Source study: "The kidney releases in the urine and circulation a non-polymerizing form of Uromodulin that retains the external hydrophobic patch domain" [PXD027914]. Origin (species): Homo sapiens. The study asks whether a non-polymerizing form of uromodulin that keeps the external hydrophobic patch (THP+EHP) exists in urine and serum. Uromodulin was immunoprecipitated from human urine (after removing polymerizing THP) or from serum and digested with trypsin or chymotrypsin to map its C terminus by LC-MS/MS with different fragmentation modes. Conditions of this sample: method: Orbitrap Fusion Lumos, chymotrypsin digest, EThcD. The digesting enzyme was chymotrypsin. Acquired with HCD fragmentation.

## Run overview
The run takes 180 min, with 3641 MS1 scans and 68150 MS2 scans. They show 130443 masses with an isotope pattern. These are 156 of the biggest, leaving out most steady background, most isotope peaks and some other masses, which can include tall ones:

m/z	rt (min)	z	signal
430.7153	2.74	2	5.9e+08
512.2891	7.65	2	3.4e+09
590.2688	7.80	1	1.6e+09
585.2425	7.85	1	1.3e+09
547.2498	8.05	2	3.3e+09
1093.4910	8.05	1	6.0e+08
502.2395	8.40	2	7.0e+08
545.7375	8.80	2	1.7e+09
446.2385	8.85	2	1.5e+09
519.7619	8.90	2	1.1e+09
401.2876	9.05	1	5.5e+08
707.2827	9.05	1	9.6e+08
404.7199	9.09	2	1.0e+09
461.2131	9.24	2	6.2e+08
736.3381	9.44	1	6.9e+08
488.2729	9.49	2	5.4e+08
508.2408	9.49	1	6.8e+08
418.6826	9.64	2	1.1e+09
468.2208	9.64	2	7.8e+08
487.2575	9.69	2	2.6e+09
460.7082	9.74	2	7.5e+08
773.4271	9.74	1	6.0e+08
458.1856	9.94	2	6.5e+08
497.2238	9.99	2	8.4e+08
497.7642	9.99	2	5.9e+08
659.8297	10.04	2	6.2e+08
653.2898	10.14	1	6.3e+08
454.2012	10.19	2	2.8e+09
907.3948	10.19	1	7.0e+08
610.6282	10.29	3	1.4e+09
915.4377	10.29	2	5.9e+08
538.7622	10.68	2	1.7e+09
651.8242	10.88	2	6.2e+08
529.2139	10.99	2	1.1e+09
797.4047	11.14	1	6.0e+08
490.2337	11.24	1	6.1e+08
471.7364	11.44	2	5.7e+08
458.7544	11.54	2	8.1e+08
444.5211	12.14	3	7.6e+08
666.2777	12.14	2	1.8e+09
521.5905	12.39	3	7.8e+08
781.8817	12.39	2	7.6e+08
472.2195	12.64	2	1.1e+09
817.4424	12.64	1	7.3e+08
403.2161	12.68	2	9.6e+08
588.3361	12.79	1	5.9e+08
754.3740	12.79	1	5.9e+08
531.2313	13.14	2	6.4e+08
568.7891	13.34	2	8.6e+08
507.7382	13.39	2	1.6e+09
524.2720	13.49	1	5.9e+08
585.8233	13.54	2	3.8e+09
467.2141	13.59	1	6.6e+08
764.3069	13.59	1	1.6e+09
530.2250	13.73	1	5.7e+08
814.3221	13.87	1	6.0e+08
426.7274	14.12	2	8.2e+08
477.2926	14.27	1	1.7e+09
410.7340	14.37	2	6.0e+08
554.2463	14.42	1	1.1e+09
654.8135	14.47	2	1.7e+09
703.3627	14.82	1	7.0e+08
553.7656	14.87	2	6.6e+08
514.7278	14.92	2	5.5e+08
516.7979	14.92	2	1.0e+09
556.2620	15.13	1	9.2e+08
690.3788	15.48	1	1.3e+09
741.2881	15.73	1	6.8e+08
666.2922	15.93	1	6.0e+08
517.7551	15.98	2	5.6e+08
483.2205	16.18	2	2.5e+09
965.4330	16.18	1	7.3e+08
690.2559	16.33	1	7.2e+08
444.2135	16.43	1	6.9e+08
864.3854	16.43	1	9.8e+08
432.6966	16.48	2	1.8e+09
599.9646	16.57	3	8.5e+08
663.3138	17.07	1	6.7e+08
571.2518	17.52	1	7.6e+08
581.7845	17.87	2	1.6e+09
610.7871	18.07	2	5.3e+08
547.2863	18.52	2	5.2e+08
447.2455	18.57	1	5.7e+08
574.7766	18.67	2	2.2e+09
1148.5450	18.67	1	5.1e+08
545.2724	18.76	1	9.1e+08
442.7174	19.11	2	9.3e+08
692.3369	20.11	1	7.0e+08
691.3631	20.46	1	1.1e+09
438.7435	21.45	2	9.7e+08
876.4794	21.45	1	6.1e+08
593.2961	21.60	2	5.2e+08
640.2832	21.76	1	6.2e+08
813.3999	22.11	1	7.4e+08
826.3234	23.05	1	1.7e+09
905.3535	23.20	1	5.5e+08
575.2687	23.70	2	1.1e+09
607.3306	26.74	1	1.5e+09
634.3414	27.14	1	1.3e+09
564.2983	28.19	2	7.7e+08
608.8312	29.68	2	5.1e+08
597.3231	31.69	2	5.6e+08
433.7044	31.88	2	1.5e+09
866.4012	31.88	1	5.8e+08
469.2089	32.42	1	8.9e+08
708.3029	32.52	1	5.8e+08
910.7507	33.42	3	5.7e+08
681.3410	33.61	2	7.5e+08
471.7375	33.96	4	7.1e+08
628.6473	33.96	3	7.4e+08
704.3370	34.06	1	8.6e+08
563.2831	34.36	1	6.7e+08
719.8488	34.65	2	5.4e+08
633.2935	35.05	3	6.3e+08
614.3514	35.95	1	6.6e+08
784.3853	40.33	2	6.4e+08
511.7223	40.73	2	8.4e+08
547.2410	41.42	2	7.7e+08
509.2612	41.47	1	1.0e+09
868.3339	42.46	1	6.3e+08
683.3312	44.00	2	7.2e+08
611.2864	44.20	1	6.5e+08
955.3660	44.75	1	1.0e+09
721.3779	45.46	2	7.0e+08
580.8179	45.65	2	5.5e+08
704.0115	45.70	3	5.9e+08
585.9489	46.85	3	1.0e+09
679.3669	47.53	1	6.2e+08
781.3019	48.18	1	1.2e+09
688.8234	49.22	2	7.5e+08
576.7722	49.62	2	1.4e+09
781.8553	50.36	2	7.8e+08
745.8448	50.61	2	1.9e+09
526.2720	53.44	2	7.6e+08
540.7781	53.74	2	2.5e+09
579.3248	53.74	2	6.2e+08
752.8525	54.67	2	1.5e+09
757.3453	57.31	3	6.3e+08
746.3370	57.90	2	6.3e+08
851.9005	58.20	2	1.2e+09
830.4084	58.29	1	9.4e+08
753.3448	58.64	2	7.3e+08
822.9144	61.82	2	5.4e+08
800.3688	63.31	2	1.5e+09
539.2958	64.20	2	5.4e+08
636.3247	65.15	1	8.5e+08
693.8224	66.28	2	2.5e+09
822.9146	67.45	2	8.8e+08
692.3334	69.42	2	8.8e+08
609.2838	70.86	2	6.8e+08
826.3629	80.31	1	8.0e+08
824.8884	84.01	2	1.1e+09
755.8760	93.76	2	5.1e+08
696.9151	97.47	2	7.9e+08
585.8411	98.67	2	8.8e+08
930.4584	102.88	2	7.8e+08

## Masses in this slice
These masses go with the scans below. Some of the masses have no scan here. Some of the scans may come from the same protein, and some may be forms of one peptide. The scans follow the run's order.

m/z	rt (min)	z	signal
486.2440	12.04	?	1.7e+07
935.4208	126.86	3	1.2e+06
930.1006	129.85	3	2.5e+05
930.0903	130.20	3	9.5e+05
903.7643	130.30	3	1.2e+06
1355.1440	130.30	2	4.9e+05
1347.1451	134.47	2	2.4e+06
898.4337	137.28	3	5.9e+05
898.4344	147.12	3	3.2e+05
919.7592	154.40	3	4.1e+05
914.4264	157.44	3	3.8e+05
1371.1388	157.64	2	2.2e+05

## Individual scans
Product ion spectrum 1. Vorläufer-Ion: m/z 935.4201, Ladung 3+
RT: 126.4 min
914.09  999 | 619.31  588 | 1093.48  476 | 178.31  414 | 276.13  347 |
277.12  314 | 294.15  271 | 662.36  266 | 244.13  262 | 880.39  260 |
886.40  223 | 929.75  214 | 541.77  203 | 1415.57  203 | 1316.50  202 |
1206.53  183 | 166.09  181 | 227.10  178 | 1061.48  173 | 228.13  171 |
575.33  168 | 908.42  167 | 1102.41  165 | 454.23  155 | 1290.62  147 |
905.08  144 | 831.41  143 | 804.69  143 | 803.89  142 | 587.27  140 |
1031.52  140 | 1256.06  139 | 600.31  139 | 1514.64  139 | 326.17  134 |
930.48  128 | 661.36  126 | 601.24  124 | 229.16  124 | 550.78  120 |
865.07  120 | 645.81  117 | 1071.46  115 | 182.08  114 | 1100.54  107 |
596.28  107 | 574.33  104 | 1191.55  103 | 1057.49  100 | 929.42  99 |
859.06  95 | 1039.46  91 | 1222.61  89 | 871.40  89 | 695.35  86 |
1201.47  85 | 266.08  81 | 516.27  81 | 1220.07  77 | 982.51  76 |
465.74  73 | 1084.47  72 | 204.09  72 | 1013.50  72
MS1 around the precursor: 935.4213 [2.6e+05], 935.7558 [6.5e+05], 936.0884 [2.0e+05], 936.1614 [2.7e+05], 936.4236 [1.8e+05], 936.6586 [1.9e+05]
First choice: M[Oxidation]ISRTPEVTC[Carbamidomethyl]VVVDVSQDDPEVQF with a calcium ion in place of two protons (+37.947 Da) (unlocalised)
Match probability: 0.90
What each peak is: 166.09: y1, 227.10: internal PE, 228.13: internal VQ, 276.13: y2-H2O, 277.12: y2-NH3, 294.15: y2, 326.17: internal PEV, 454.23: internal PEVQ, 465.74: b8²⁺, 516.27: b9²⁺, 587.27: b10-H2O²⁺, 596.28: b10²⁺, 619.31: y5, 645.81: b11²⁺, 695.35: b12²⁺, 831.41: b7, 914.09: parent-CH4SO³⁺, 929.42: parent-H2O³⁺, 929.75: parent-NH3³⁺, 930.48: b8, 1013.50: b9-H2O, 1031.52: b9, 1084.47: b19-H2O²⁺, 1093.48: b19²⁺, 1102.41: y9, 1191.55: b10, 1201.47: y10, 1206.53: b21²⁺, 1256.06: b22²⁺, 1290.62: b11, 1316.50: y11, 1415.57: y12, 1514.64: y13

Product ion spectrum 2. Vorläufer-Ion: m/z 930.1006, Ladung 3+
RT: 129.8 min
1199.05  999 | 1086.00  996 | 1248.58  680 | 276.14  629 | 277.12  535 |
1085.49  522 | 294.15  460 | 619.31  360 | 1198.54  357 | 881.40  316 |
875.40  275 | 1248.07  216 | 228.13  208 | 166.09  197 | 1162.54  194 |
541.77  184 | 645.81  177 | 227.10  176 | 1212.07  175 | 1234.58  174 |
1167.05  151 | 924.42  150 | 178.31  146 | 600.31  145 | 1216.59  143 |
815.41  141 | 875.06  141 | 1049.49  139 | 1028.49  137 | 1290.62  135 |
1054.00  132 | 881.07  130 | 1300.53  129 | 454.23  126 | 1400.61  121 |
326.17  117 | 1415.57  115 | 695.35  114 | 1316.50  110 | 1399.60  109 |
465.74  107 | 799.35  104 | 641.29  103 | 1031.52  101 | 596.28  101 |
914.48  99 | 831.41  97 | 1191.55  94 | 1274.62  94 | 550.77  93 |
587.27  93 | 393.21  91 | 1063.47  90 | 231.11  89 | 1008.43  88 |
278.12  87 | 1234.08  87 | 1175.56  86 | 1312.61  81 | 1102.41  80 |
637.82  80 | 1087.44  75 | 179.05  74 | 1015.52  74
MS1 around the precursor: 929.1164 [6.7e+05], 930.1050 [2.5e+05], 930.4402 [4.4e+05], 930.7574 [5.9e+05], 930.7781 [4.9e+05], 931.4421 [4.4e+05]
First choice: M[Oxidation]ISRTPEVTC[Carbamidomethyl]VVVDVSQDDPEVQF + a sodium ion in place of a proton (+21.982 Da) (site open)
Match probability: 0.40
What each peak is: 166.09: y1, 276.14: y2-H2O, 277.12: y2-NH3, 294.15: y2, 326.17: internal PEV, 393.21: y3, 454.23: internal PEVQ, 465.74: b8²⁺, 587.27: b10-H2O²⁺, 596.28: b10²⁺, 619.31: y5, 645.81: b11²⁺, 695.35: b12²⁺, 831.41: b7, 924.42: parent-NH3³⁺, 1031.52: b9, 1085.49: b19²⁺, 1191.55: b10, 1198.54: b21²⁺, 1199.05: b21²⁺+i, 1212.07: y21-H2O²⁺, 1248.07: b22²⁺, 1290.62: b11, 1300.53: y11, 1312.61: y23-NH3²⁺, 1399.60: y12, 1400.61: y12+i

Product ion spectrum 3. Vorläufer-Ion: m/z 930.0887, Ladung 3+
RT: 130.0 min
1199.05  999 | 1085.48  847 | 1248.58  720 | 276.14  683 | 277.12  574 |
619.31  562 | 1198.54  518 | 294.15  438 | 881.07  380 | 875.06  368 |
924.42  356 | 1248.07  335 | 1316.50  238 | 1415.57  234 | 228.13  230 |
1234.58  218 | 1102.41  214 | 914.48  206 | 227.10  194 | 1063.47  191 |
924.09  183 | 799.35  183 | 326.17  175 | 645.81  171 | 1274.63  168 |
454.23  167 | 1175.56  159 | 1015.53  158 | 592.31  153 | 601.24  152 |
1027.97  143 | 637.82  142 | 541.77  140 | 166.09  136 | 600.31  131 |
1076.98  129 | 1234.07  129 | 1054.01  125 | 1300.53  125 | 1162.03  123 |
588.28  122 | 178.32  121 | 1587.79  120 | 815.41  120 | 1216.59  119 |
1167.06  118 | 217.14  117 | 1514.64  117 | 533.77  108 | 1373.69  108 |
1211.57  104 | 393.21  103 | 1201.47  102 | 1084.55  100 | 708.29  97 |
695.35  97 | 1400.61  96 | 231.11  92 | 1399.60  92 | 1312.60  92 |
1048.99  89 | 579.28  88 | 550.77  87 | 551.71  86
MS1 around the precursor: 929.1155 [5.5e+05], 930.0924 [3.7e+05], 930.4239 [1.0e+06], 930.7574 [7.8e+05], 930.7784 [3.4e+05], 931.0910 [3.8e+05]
Relative to scan 1, this peptide measures about 15.99 Da lighter. Recurring here: scan 1's y1, y2, y5, y9, y10, y11, y12 and y13. Shifted by that mass, divided by the ion's charge: that scan's b7 to 815.41, b8 to 914.48, b9 to 1015.53, b10 to 1175.56, b10²⁺ to 588.28.
First choice: MISRTPEVTC[Carbamidomethyl]VVVDVSQDDPEVQF plus a calcium ion in place of two protons (+37.947 Da), site not determined
Match probability: 0.90
What each peak is: 166.09: y1, 217.14: a2, 227.10: internal PE, 228.13: internal VQ, 276.14: y2-H2O, 277.12: y2-NH3, 294.15: y2, 326.17: internal PEV, 393.21: y3, 454.23: internal PEVQ, 579.28: b10-H2O²⁺, 588.28: b10²⁺, 619.31: y5, 637.82: b11²⁺, 815.41: b7, 914.48: b8, 924.09: parent-H2O³⁺, 924.42: parent-NH3³⁺, 1015.53: b9, 1027.97: b18²⁺, 1085.48: b19²⁺, 1102.41: y9, 1175.56: b10, 1198.54: b21²⁺, 1201.47: y10, 1248.07: b22²⁺, 1248.58: b22²⁺+i, 1274.63: b11, 1316.50: y11, 1373.69: b12, 1415.57: y12, 1514.64: y13, 1587.79: b14

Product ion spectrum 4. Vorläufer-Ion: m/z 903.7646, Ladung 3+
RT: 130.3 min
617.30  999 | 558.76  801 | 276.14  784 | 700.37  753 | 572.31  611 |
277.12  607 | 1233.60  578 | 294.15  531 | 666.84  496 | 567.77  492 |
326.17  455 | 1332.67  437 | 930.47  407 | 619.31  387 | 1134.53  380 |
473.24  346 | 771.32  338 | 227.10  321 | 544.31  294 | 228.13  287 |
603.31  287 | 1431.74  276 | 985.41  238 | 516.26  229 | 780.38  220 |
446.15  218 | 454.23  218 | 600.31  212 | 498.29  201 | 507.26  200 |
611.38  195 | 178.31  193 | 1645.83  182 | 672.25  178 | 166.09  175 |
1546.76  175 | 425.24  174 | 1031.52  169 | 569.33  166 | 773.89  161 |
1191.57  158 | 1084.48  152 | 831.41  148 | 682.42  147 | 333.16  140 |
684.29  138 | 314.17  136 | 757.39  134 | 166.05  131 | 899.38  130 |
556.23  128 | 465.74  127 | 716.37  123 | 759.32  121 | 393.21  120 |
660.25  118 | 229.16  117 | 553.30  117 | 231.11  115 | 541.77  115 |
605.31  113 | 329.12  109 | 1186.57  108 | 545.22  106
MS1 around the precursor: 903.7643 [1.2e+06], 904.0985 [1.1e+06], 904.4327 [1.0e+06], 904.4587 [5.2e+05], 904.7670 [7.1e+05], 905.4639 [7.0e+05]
Against scan 1, the neutral mass is about 94.97 Da lighter. Shared peaks include that scan's b7, b8, b8²⁺, b9, b9²⁺, y1, y2 and y5.
First choice: M[Oxidation]ISRTPEVTCVVVDVSQDDPEVQF
Match probability: 0.99
What each peak is: 166.09: y1, 227.10: internal PE, 228.13: internal VQ, 276.14: y2-H2O, 277.12: y2-NH3, 294.15: y2, 314.17: internal VVD, 326.17: internal PEV, 393.21: y3, 446.15: internal SQDD, 454.23: internal PEVQ, 465.74: b8²⁺, 507.26: b9-H2O²⁺, 516.26: b9²⁺, 558.76: b10-H2O²⁺, 567.77: b10²⁺, 605.31: b5, 617.30: b11²⁺, 619.31: y5, 666.84: b12²⁺, 716.37: b13²⁺, 773.89: b14²⁺, 831.41: b7, 930.47: b8, 1031.52: b9, 1134.53: b10, 1233.60: b11, 1332.67: b12, 1431.74: b13, 1546.76: b14, 1645.83: b15

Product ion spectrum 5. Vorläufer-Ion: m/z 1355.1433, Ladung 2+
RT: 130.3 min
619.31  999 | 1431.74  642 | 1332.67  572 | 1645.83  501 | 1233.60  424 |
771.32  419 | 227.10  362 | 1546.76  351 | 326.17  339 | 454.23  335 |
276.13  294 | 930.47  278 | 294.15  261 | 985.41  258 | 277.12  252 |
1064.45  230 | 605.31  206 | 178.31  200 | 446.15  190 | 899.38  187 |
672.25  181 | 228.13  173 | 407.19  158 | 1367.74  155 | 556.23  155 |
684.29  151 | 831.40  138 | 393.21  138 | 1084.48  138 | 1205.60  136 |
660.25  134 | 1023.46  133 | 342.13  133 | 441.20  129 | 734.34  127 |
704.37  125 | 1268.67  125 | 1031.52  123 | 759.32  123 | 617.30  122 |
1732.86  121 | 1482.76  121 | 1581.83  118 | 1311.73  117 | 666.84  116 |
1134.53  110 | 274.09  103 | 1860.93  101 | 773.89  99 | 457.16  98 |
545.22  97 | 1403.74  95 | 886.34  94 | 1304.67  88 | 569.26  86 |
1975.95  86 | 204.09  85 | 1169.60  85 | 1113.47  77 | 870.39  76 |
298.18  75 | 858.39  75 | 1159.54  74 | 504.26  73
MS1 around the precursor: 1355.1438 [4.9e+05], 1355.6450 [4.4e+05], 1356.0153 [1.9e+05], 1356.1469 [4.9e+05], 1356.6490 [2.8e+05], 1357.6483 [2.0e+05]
Same neutral mass as scan 4, in a different charge state and at about the same time. The peaks in common include that scan's b12²⁺, b13, b14, b14²⁺, b15, y2, y3 and y5.
First choice: M[Oxidation]ISRTPEVTCVVVDVSQDDPEVQF
Match probability: 0.99
What each peak is: 227.10: internal PE, 228.13: internal VQ, 276.13: y2-H2O, 277.12: y2-NH3, 294.15: y2, 326.17: internal PEV, 342.13: internal DPE, 393.21: y3, 441.20: internal DPEV, 446.15: internal SQDD, 454.23: internal PEVQ, 457.16: internal DDPE, 504.26: b4, 605.31: b5, 619.31: y5, 666.84: b12²⁺, 734.34: y6, 773.89: b14²⁺, 831.40: b7, 930.47: b8, 1031.52: b9, 1064.45: y9, 1134.53: b10, 1169.60: b11-CH4SO, 1205.60: a11, 1233.60: b11, 1268.67: b12-CH4SO, 1304.67: a12, 1332.67: b12, 1367.74: b13-CH4SO, 1403.74: a13, 1431.74: b13, 1482.76: b14-CH4SO, 1546.76: b14, 1581.83: b15-CH4SO, 1645.83: b15, 1732.86: b16, 1860.93: b17, 1975.95: b18

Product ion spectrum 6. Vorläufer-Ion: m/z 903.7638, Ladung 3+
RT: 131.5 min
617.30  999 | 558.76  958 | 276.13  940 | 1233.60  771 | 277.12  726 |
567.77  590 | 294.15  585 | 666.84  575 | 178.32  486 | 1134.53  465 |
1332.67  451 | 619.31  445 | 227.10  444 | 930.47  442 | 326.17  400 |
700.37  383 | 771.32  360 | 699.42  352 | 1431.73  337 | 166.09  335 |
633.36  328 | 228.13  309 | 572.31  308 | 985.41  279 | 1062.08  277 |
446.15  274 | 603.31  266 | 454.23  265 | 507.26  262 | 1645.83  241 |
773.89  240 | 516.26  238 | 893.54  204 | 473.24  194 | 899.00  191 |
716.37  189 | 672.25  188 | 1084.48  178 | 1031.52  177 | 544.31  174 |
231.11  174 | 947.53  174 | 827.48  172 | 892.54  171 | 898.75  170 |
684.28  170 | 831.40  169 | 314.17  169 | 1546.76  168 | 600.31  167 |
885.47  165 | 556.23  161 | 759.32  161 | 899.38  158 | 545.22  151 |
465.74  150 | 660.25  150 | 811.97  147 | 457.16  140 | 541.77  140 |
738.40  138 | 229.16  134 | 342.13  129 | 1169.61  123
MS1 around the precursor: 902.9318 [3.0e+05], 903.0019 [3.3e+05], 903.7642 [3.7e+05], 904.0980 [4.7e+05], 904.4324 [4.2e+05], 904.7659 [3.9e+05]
The same precursor as scan 4. The peaks in common include that scan's b13, b13²⁺, b14, b14²⁺, b15, y1, y2 and y5.
First choice: M[Oxidation]ISRTPEVTCVVVDVSQDDPEVQF
Match probability: 0.98
What each peak is: 166.09: y1, 227.10: internal PE, 228.13: internal VQ, 276.13: y2-H2O, 277.12: y2-NH3, 294.15: y2, 314.17: internal VVD, 326.17: internal PEV, 342.13: internal DPE, 446.15: internal SQDD, 454.23: internal PEVQ, 457.16: internal DDPE, 465.74: b8²⁺, 507.26: b9-H2O²⁺, 516.26: b9²⁺, 558.76: b10-H2O²⁺, 567.77: b10²⁺, 617.30: b11²⁺, 619.31: y5, 666.84: b12²⁺, 716.37: b13²⁺, 773.89: b14²⁺, 831.40: b7, 930.47: b8, 1031.52: b9, 1134.53: b10, 1233.60: b11, 1332.67: b12, 1431.73: b13, 1546.76: b14, 1645.83: b15

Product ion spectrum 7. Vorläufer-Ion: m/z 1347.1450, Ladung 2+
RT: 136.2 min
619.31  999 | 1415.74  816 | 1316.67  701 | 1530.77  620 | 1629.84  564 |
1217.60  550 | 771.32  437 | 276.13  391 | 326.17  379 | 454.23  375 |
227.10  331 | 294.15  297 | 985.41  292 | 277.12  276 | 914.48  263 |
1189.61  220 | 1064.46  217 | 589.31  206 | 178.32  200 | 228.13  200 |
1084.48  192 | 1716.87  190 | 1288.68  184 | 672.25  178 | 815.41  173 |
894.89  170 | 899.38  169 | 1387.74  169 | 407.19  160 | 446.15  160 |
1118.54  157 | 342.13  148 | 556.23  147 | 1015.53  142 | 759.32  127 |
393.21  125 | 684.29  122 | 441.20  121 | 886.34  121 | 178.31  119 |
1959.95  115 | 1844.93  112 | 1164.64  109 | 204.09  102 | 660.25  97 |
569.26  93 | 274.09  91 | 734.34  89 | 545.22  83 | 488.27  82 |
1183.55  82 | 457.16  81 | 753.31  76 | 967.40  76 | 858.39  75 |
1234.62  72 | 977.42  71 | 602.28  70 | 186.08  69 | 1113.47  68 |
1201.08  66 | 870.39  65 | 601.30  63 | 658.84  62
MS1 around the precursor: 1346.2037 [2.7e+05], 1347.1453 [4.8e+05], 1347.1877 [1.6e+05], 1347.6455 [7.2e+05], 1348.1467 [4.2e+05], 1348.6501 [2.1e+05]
Compared with scan 6, the neutral mass is about 15.99 Da lighter. Shared peaks include that scan's y2 and y5. Shifted by that mass: scan 6's b7 to 815.41, b8 to 914.48, b9 to 1015.53, b10 to 1118.54, b11 to 1217.60.
First choice: MISRTPEVTCVVVDVSQDDPEVQF
Match probability: 0.99
What each peak is: 227.10: internal PE, 228.13: internal VQ, 276.13: y2-H2O, 277.12: y2-NH3, 294.15: y2, 326.17: internal PEV, 342.13: internal DPE, 393.21: y3, 441.20: internal DPEV, 446.15: internal SQDD, 454.23: internal PEVQ, 457.16: internal DDPE, 488.27: b4, 589.31: b5, 601.30: y5-H2O, 602.28: y5-NH3, 619.31: y5, 658.84: b12²⁺, 734.34: y6, 815.41: b7, 914.48: b8, 977.42: y8, 1015.53: b9, 1064.46: y9, 1118.54: b10, 1189.61: a11, 1217.60: b11, 1288.68: a12, 1316.67: b12, 1387.74: a13, 1415.74: b13, 1530.77: b14, 1629.84: b15, 1716.87: b16, 1844.93: b17, 1959.95: b18

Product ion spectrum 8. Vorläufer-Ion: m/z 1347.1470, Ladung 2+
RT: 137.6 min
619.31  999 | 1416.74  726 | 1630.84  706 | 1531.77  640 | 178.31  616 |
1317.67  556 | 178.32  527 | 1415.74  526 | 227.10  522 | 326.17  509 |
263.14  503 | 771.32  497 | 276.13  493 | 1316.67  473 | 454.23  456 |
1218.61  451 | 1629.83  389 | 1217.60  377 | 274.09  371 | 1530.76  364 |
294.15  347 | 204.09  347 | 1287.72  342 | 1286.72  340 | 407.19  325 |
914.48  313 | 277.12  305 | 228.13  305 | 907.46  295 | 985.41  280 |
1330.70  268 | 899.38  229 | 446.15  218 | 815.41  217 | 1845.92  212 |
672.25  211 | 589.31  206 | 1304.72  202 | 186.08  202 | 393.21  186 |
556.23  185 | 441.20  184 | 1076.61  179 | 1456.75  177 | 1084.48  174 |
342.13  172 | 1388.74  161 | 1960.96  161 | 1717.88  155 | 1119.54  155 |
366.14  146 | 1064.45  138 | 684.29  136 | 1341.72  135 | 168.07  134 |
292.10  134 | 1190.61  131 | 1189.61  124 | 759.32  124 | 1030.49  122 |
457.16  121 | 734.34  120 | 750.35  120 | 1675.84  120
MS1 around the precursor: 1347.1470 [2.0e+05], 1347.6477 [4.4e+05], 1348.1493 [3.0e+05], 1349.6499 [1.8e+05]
Same precursor as scan 7. Shared peaks include scan 7's b13, b14, b15, y2, y3, y5, y6 and y9.
First choice: MISRTPEVTCVVVDVSQDDPEVQF
Match probability: 0.99
What each peak is: 276.13: y2-H2O, 277.12: y2-NH3, 294.15: y2, 326.17: internal PEV, 342.13: internal DPE, 393.21: y3, 441.20: internal DPEV, 446.15: internal SQDD, 454.23: internal PEVQ, 457.16: internal DDPE, 589.31: b5, 619.31: y5, 734.34: y6, 815.41: b7, 914.48: b8, 1064.45: y9, 1189.61: a11, 1190.61: a11+i, 1217.60: b11, 1218.61: b11+i, 1316.67: b12, 1317.67: b12+i, 1415.74: b13, 1416.74: b13+i, 1530.76: b14, 1531.77: b14+i, 1629.83: b15, 1630.84: b15+i

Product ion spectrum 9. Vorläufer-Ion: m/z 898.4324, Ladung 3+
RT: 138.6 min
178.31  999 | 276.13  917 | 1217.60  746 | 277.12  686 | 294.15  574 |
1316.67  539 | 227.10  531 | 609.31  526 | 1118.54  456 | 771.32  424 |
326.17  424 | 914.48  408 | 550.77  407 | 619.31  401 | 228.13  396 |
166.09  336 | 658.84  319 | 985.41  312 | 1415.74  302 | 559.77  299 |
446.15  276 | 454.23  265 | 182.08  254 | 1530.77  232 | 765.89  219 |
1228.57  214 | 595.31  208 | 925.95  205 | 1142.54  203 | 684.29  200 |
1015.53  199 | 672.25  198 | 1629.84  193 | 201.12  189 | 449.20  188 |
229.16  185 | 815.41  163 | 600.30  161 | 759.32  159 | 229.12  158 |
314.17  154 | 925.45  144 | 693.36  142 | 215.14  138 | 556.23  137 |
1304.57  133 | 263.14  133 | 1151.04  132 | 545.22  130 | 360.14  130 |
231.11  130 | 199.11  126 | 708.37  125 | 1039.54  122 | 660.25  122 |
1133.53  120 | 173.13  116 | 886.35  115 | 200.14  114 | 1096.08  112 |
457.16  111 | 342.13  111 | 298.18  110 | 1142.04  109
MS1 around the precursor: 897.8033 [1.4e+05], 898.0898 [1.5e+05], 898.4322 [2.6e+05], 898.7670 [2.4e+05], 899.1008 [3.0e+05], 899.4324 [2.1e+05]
Same neutral mass as scan 7, at another charge, but 2 min later. The peaks in common include scan 7's b11, b12, b12²⁺, b13, b14, b15, y2 and y5.
First choice: MISRTPEVTCVVVDVSQDDPEVQF
Match probability: 0.99
What each peak is: 166.09: y1, 173.13: internal IS-CO, 199.11: internal TP, 200.14: internal VQ-CO, 201.12: internal IS, 227.10: internal PE, 228.13: internal VQ, 229.12: internal EV, 276.13: y2-H2O, 277.12: y2-NH3, 294.15: y2, 314.17: internal VVD, 326.17: internal PEV, 342.13: internal DPE, 446.15: internal SQDD, 454.23: internal PEVQ, 457.16: internal DDPE, 550.77: b10-H2O²⁺, 559.77: b10²⁺, 600.30: b11-H2O²⁺, 609.31: b11²⁺, 619.31: y5, 658.84: b12²⁺, 708.37: b13²⁺, 765.89: b14²⁺, 815.41: b7, 914.48: b8, 1015.53: b9, 1118.54: b10, 1142.04: b21-H2O²⁺, 1142.54: b21-NH3²⁺, 1151.04: b21²⁺, 1217.60: b11, 1316.67: b12, 1415.74: b13, 1530.77: b14, 1629.84: b15

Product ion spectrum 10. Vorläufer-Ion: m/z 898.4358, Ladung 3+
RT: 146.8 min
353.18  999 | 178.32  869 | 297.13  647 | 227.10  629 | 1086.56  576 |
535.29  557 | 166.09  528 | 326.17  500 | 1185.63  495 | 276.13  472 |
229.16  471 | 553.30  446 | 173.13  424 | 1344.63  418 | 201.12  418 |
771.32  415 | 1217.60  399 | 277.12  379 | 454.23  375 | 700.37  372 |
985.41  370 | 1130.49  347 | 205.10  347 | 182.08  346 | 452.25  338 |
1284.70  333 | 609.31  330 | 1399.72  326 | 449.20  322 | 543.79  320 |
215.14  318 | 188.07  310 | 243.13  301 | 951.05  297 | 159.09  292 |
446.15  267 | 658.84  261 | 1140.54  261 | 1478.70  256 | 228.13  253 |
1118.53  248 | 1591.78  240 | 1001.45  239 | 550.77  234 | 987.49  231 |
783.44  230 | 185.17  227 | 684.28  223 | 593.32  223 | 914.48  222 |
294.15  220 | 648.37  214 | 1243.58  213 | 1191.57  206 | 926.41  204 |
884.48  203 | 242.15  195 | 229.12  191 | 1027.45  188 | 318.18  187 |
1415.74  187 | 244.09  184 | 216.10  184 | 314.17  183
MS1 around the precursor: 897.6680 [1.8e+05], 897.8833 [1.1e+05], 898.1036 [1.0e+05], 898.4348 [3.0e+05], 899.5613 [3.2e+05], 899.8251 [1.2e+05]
Same neutral mass as scan 8, in a different charge state, but 9 min later. The peaks in common include that scan's b8, b11, b13 and y2.
First choice: MISRTPEVTCVVVDVSQDDPEVQF
Match probability: 0.90
What each peak is: 166.09: y1, 276.13: y2-H2O, 277.12: y2-NH3, 294.15: y2, 550.77: b10-H2O²⁺, 609.31: b11²⁺, 658.84: b12²⁺, 914.48: b8, 1118.53: b10, 1191.57: b22-H2O²⁺, 1217.60: b11, 1415.74: b13

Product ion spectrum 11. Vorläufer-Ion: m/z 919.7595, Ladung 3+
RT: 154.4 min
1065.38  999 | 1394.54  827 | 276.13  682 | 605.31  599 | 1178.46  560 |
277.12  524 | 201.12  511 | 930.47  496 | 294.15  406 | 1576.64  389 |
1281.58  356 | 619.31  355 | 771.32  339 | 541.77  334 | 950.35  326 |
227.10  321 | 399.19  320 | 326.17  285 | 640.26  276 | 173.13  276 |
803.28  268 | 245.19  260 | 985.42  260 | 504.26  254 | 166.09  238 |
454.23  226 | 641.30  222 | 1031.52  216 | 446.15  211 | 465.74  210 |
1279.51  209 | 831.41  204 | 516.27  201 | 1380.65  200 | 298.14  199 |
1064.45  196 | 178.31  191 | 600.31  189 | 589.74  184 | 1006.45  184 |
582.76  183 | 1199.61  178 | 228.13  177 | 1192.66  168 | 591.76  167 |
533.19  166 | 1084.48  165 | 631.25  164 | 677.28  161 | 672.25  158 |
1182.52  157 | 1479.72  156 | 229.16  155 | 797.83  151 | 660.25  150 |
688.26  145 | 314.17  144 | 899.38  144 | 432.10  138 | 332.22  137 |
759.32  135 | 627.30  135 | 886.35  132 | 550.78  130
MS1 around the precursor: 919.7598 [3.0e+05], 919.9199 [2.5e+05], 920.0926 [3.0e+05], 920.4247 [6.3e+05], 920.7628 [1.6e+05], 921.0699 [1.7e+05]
Against scan 5, this peptide measures about 47.98 Da heavier. Recurring here: that scan's b4, b5, b7, b8, b9, y2, y5 and y9. Moved by the same mass: scan 5's b10 to 1182.52, b11 to 1281.58, b12 to 1380.65, b13 to 1479.72.
First choice: M[Oxidation]ISRTPEVTC[Trioxidation]VVVDVSQDDPEVQF
Match probability: 0.90
What each peak is: 166.09: y1, 276.13: y2-H2O, 277.12: y2-NH3, 294.15: y2, 314.17: internal VVD, 326.17: internal PEV, 446.15: internal SQDD, 454.23: internal PEVQ, 465.74: b8²⁺, 504.26: b4, 516.27: b9²⁺, 582.76: b10-H2O²⁺, 591.76: b10²⁺, 605.31: b5, 619.31: y5, 641.30: b11²⁺, 677.28: internal PEVTC[Trioxidation]V, 831.41: b7, 930.47: b8, 1031.52: b9, 1064.45: y9, 1182.52: b10, 1281.58: b11, 1380.65: b12, 1479.72: b13

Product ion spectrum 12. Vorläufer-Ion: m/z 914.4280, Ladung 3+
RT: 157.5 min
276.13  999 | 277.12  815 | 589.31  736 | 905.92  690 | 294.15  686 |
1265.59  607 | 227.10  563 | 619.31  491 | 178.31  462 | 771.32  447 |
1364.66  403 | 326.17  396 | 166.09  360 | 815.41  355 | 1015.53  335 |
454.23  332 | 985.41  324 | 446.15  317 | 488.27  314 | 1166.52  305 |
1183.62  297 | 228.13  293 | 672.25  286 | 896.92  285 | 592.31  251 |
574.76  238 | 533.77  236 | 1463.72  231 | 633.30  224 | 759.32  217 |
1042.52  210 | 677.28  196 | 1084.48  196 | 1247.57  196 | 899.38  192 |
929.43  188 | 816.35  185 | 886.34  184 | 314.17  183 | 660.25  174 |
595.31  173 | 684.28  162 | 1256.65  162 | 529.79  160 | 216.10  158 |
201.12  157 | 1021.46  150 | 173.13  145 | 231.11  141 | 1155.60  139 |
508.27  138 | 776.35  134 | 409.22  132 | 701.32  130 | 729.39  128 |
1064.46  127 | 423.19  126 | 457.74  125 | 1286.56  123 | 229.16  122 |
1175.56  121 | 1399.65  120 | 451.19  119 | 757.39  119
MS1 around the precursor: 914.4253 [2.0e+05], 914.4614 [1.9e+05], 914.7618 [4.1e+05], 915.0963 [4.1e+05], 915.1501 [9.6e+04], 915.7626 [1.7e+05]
Compared with scan 11, the neutral mass is about 15.99 Da lighter. The peaks in common include that scan's y1, y2, y5 and y9. Shifted by that mass, divided by the ion's charge: scan 11's b4 to 488.27, b5 to 589.31, b7 to 815.41, b8²⁺ to 457.74, b9 to 1015.53.
First choice: MISRTPEVTC[Trioxidation]VVVDVSQDDPEVQF
Match probability: 0.90
What each peak is: 166.09: y1, 276.13: y2-H2O, 277.12: y2-NH3, 294.15: y2, 314.17: internal VVD, 326.17: internal PEV, 446.15: internal SQDD, 451.19: internal VTC[Trioxidation]V, 454.23: internal PEVQ, 457.74: b8²⁺, 488.27: b4, 508.27: b9²⁺, 574.76: b10-H2O²⁺, 589.31: b5, 619.31: y5, 633.30: b11²⁺, 677.28: internal PEVTC[Trioxidation]V, 815.41: b7, 1015.53: b9, 1064.46: y9, 1166.52: b10, 1247.57: b11-H2O, 1265.59: b11, 1364.66: b12, 1463.72: b13

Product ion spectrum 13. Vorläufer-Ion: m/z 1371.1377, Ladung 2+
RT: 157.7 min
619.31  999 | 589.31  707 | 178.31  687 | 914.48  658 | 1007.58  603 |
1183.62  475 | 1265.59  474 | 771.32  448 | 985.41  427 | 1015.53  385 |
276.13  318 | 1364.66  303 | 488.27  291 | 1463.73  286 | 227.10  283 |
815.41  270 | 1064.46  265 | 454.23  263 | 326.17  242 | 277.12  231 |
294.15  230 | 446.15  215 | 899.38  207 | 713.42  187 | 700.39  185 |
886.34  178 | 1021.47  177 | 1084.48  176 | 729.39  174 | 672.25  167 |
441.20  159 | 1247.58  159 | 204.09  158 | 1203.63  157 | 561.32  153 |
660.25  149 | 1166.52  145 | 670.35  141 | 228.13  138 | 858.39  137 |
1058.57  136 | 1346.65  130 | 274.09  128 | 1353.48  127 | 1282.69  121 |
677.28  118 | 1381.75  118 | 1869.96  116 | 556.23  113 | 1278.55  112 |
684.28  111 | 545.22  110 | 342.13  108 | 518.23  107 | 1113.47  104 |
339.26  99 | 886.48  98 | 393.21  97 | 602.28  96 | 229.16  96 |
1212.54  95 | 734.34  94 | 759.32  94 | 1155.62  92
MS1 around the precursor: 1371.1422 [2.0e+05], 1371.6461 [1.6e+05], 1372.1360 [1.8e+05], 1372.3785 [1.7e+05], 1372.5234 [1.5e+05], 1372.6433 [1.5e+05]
The same neutral mass as scan 12, at another charge and at about the same time. Shared peaks include that scan's b9, b10, b11, b12, b13, y2, y5 and y9.
First choice: MISRTPEVTC[Trioxidation]VVVDVSQDDPEVQF
Match probability: 0.90
What each peak is: 227.10: internal PE, 228.13: internal VQ, 276.13: y2-H2O, 277.12: y2-NH3, 294.15: y2, 326.17: internal PEV, 342.13: internal DPE, 393.21: y3, 441.20: internal DPEV, 446.15: internal SQDD, 454.23: internal PEVQ, 488.27: b4, 561.32: a5, 589.31: b5, 602.28: y5-NH3, 619.31: y5, 677.28: internal PEVTC[Trioxidation]V, 734.34: y6, 815.41: b7, 886.48: a8, 914.48: b8, 1015.53: b9, 1064.46: y9, 1166.52: b10, 1247.58: b11-H2O, 1265.59: b11, 1278.55: y11, 1346.65: b12-H2O, 1364.66: b12, 1463.73: b13

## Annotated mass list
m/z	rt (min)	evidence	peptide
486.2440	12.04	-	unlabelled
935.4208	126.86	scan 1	M[Oxidation]ISRTPEVTC[Carbamidomethyl]VVVDVSQDDPEVQF plus a calcium ion in place of two protons (+37.947 Da), site not determined
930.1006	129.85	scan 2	M[Oxidation]ISRTPEVTC[Carbamidomethyl]VVVDVSQDDPEVQF + a sodium ion in place of a proton (+21.982 Da) (site open) (only a guess)
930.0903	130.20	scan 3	MISRTPEVTC[Carbamidomethyl]VVVDVSQDDPEVQF + a calcium ion in place of two protons (+37.947 Da) (site open)
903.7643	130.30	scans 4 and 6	M[Oxidation]ISRTPEVTCVVVDVSQDDPEVQF
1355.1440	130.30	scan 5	M[Oxidation]ISRTPEVTCVVVDVSQDDPEVQF
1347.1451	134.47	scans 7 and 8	MISRTPEVTCVVVDVSQDDPEVQF
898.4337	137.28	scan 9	MISRTPEVTCVVVDVSQDDPEVQF
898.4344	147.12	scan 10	MISRTPEVTCVVVDVSQDDPEVQF
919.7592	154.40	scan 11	M[Oxidation]ISRTPEVTC[Trioxidation]VVVDVSQDDPEVQF
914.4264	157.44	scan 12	MISRTPEVTC[Trioxidation]VVVDVSQDDPEVQF
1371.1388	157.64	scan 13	MISRTPEVTC[Trioxidation]VVVDVSQDDPEVQF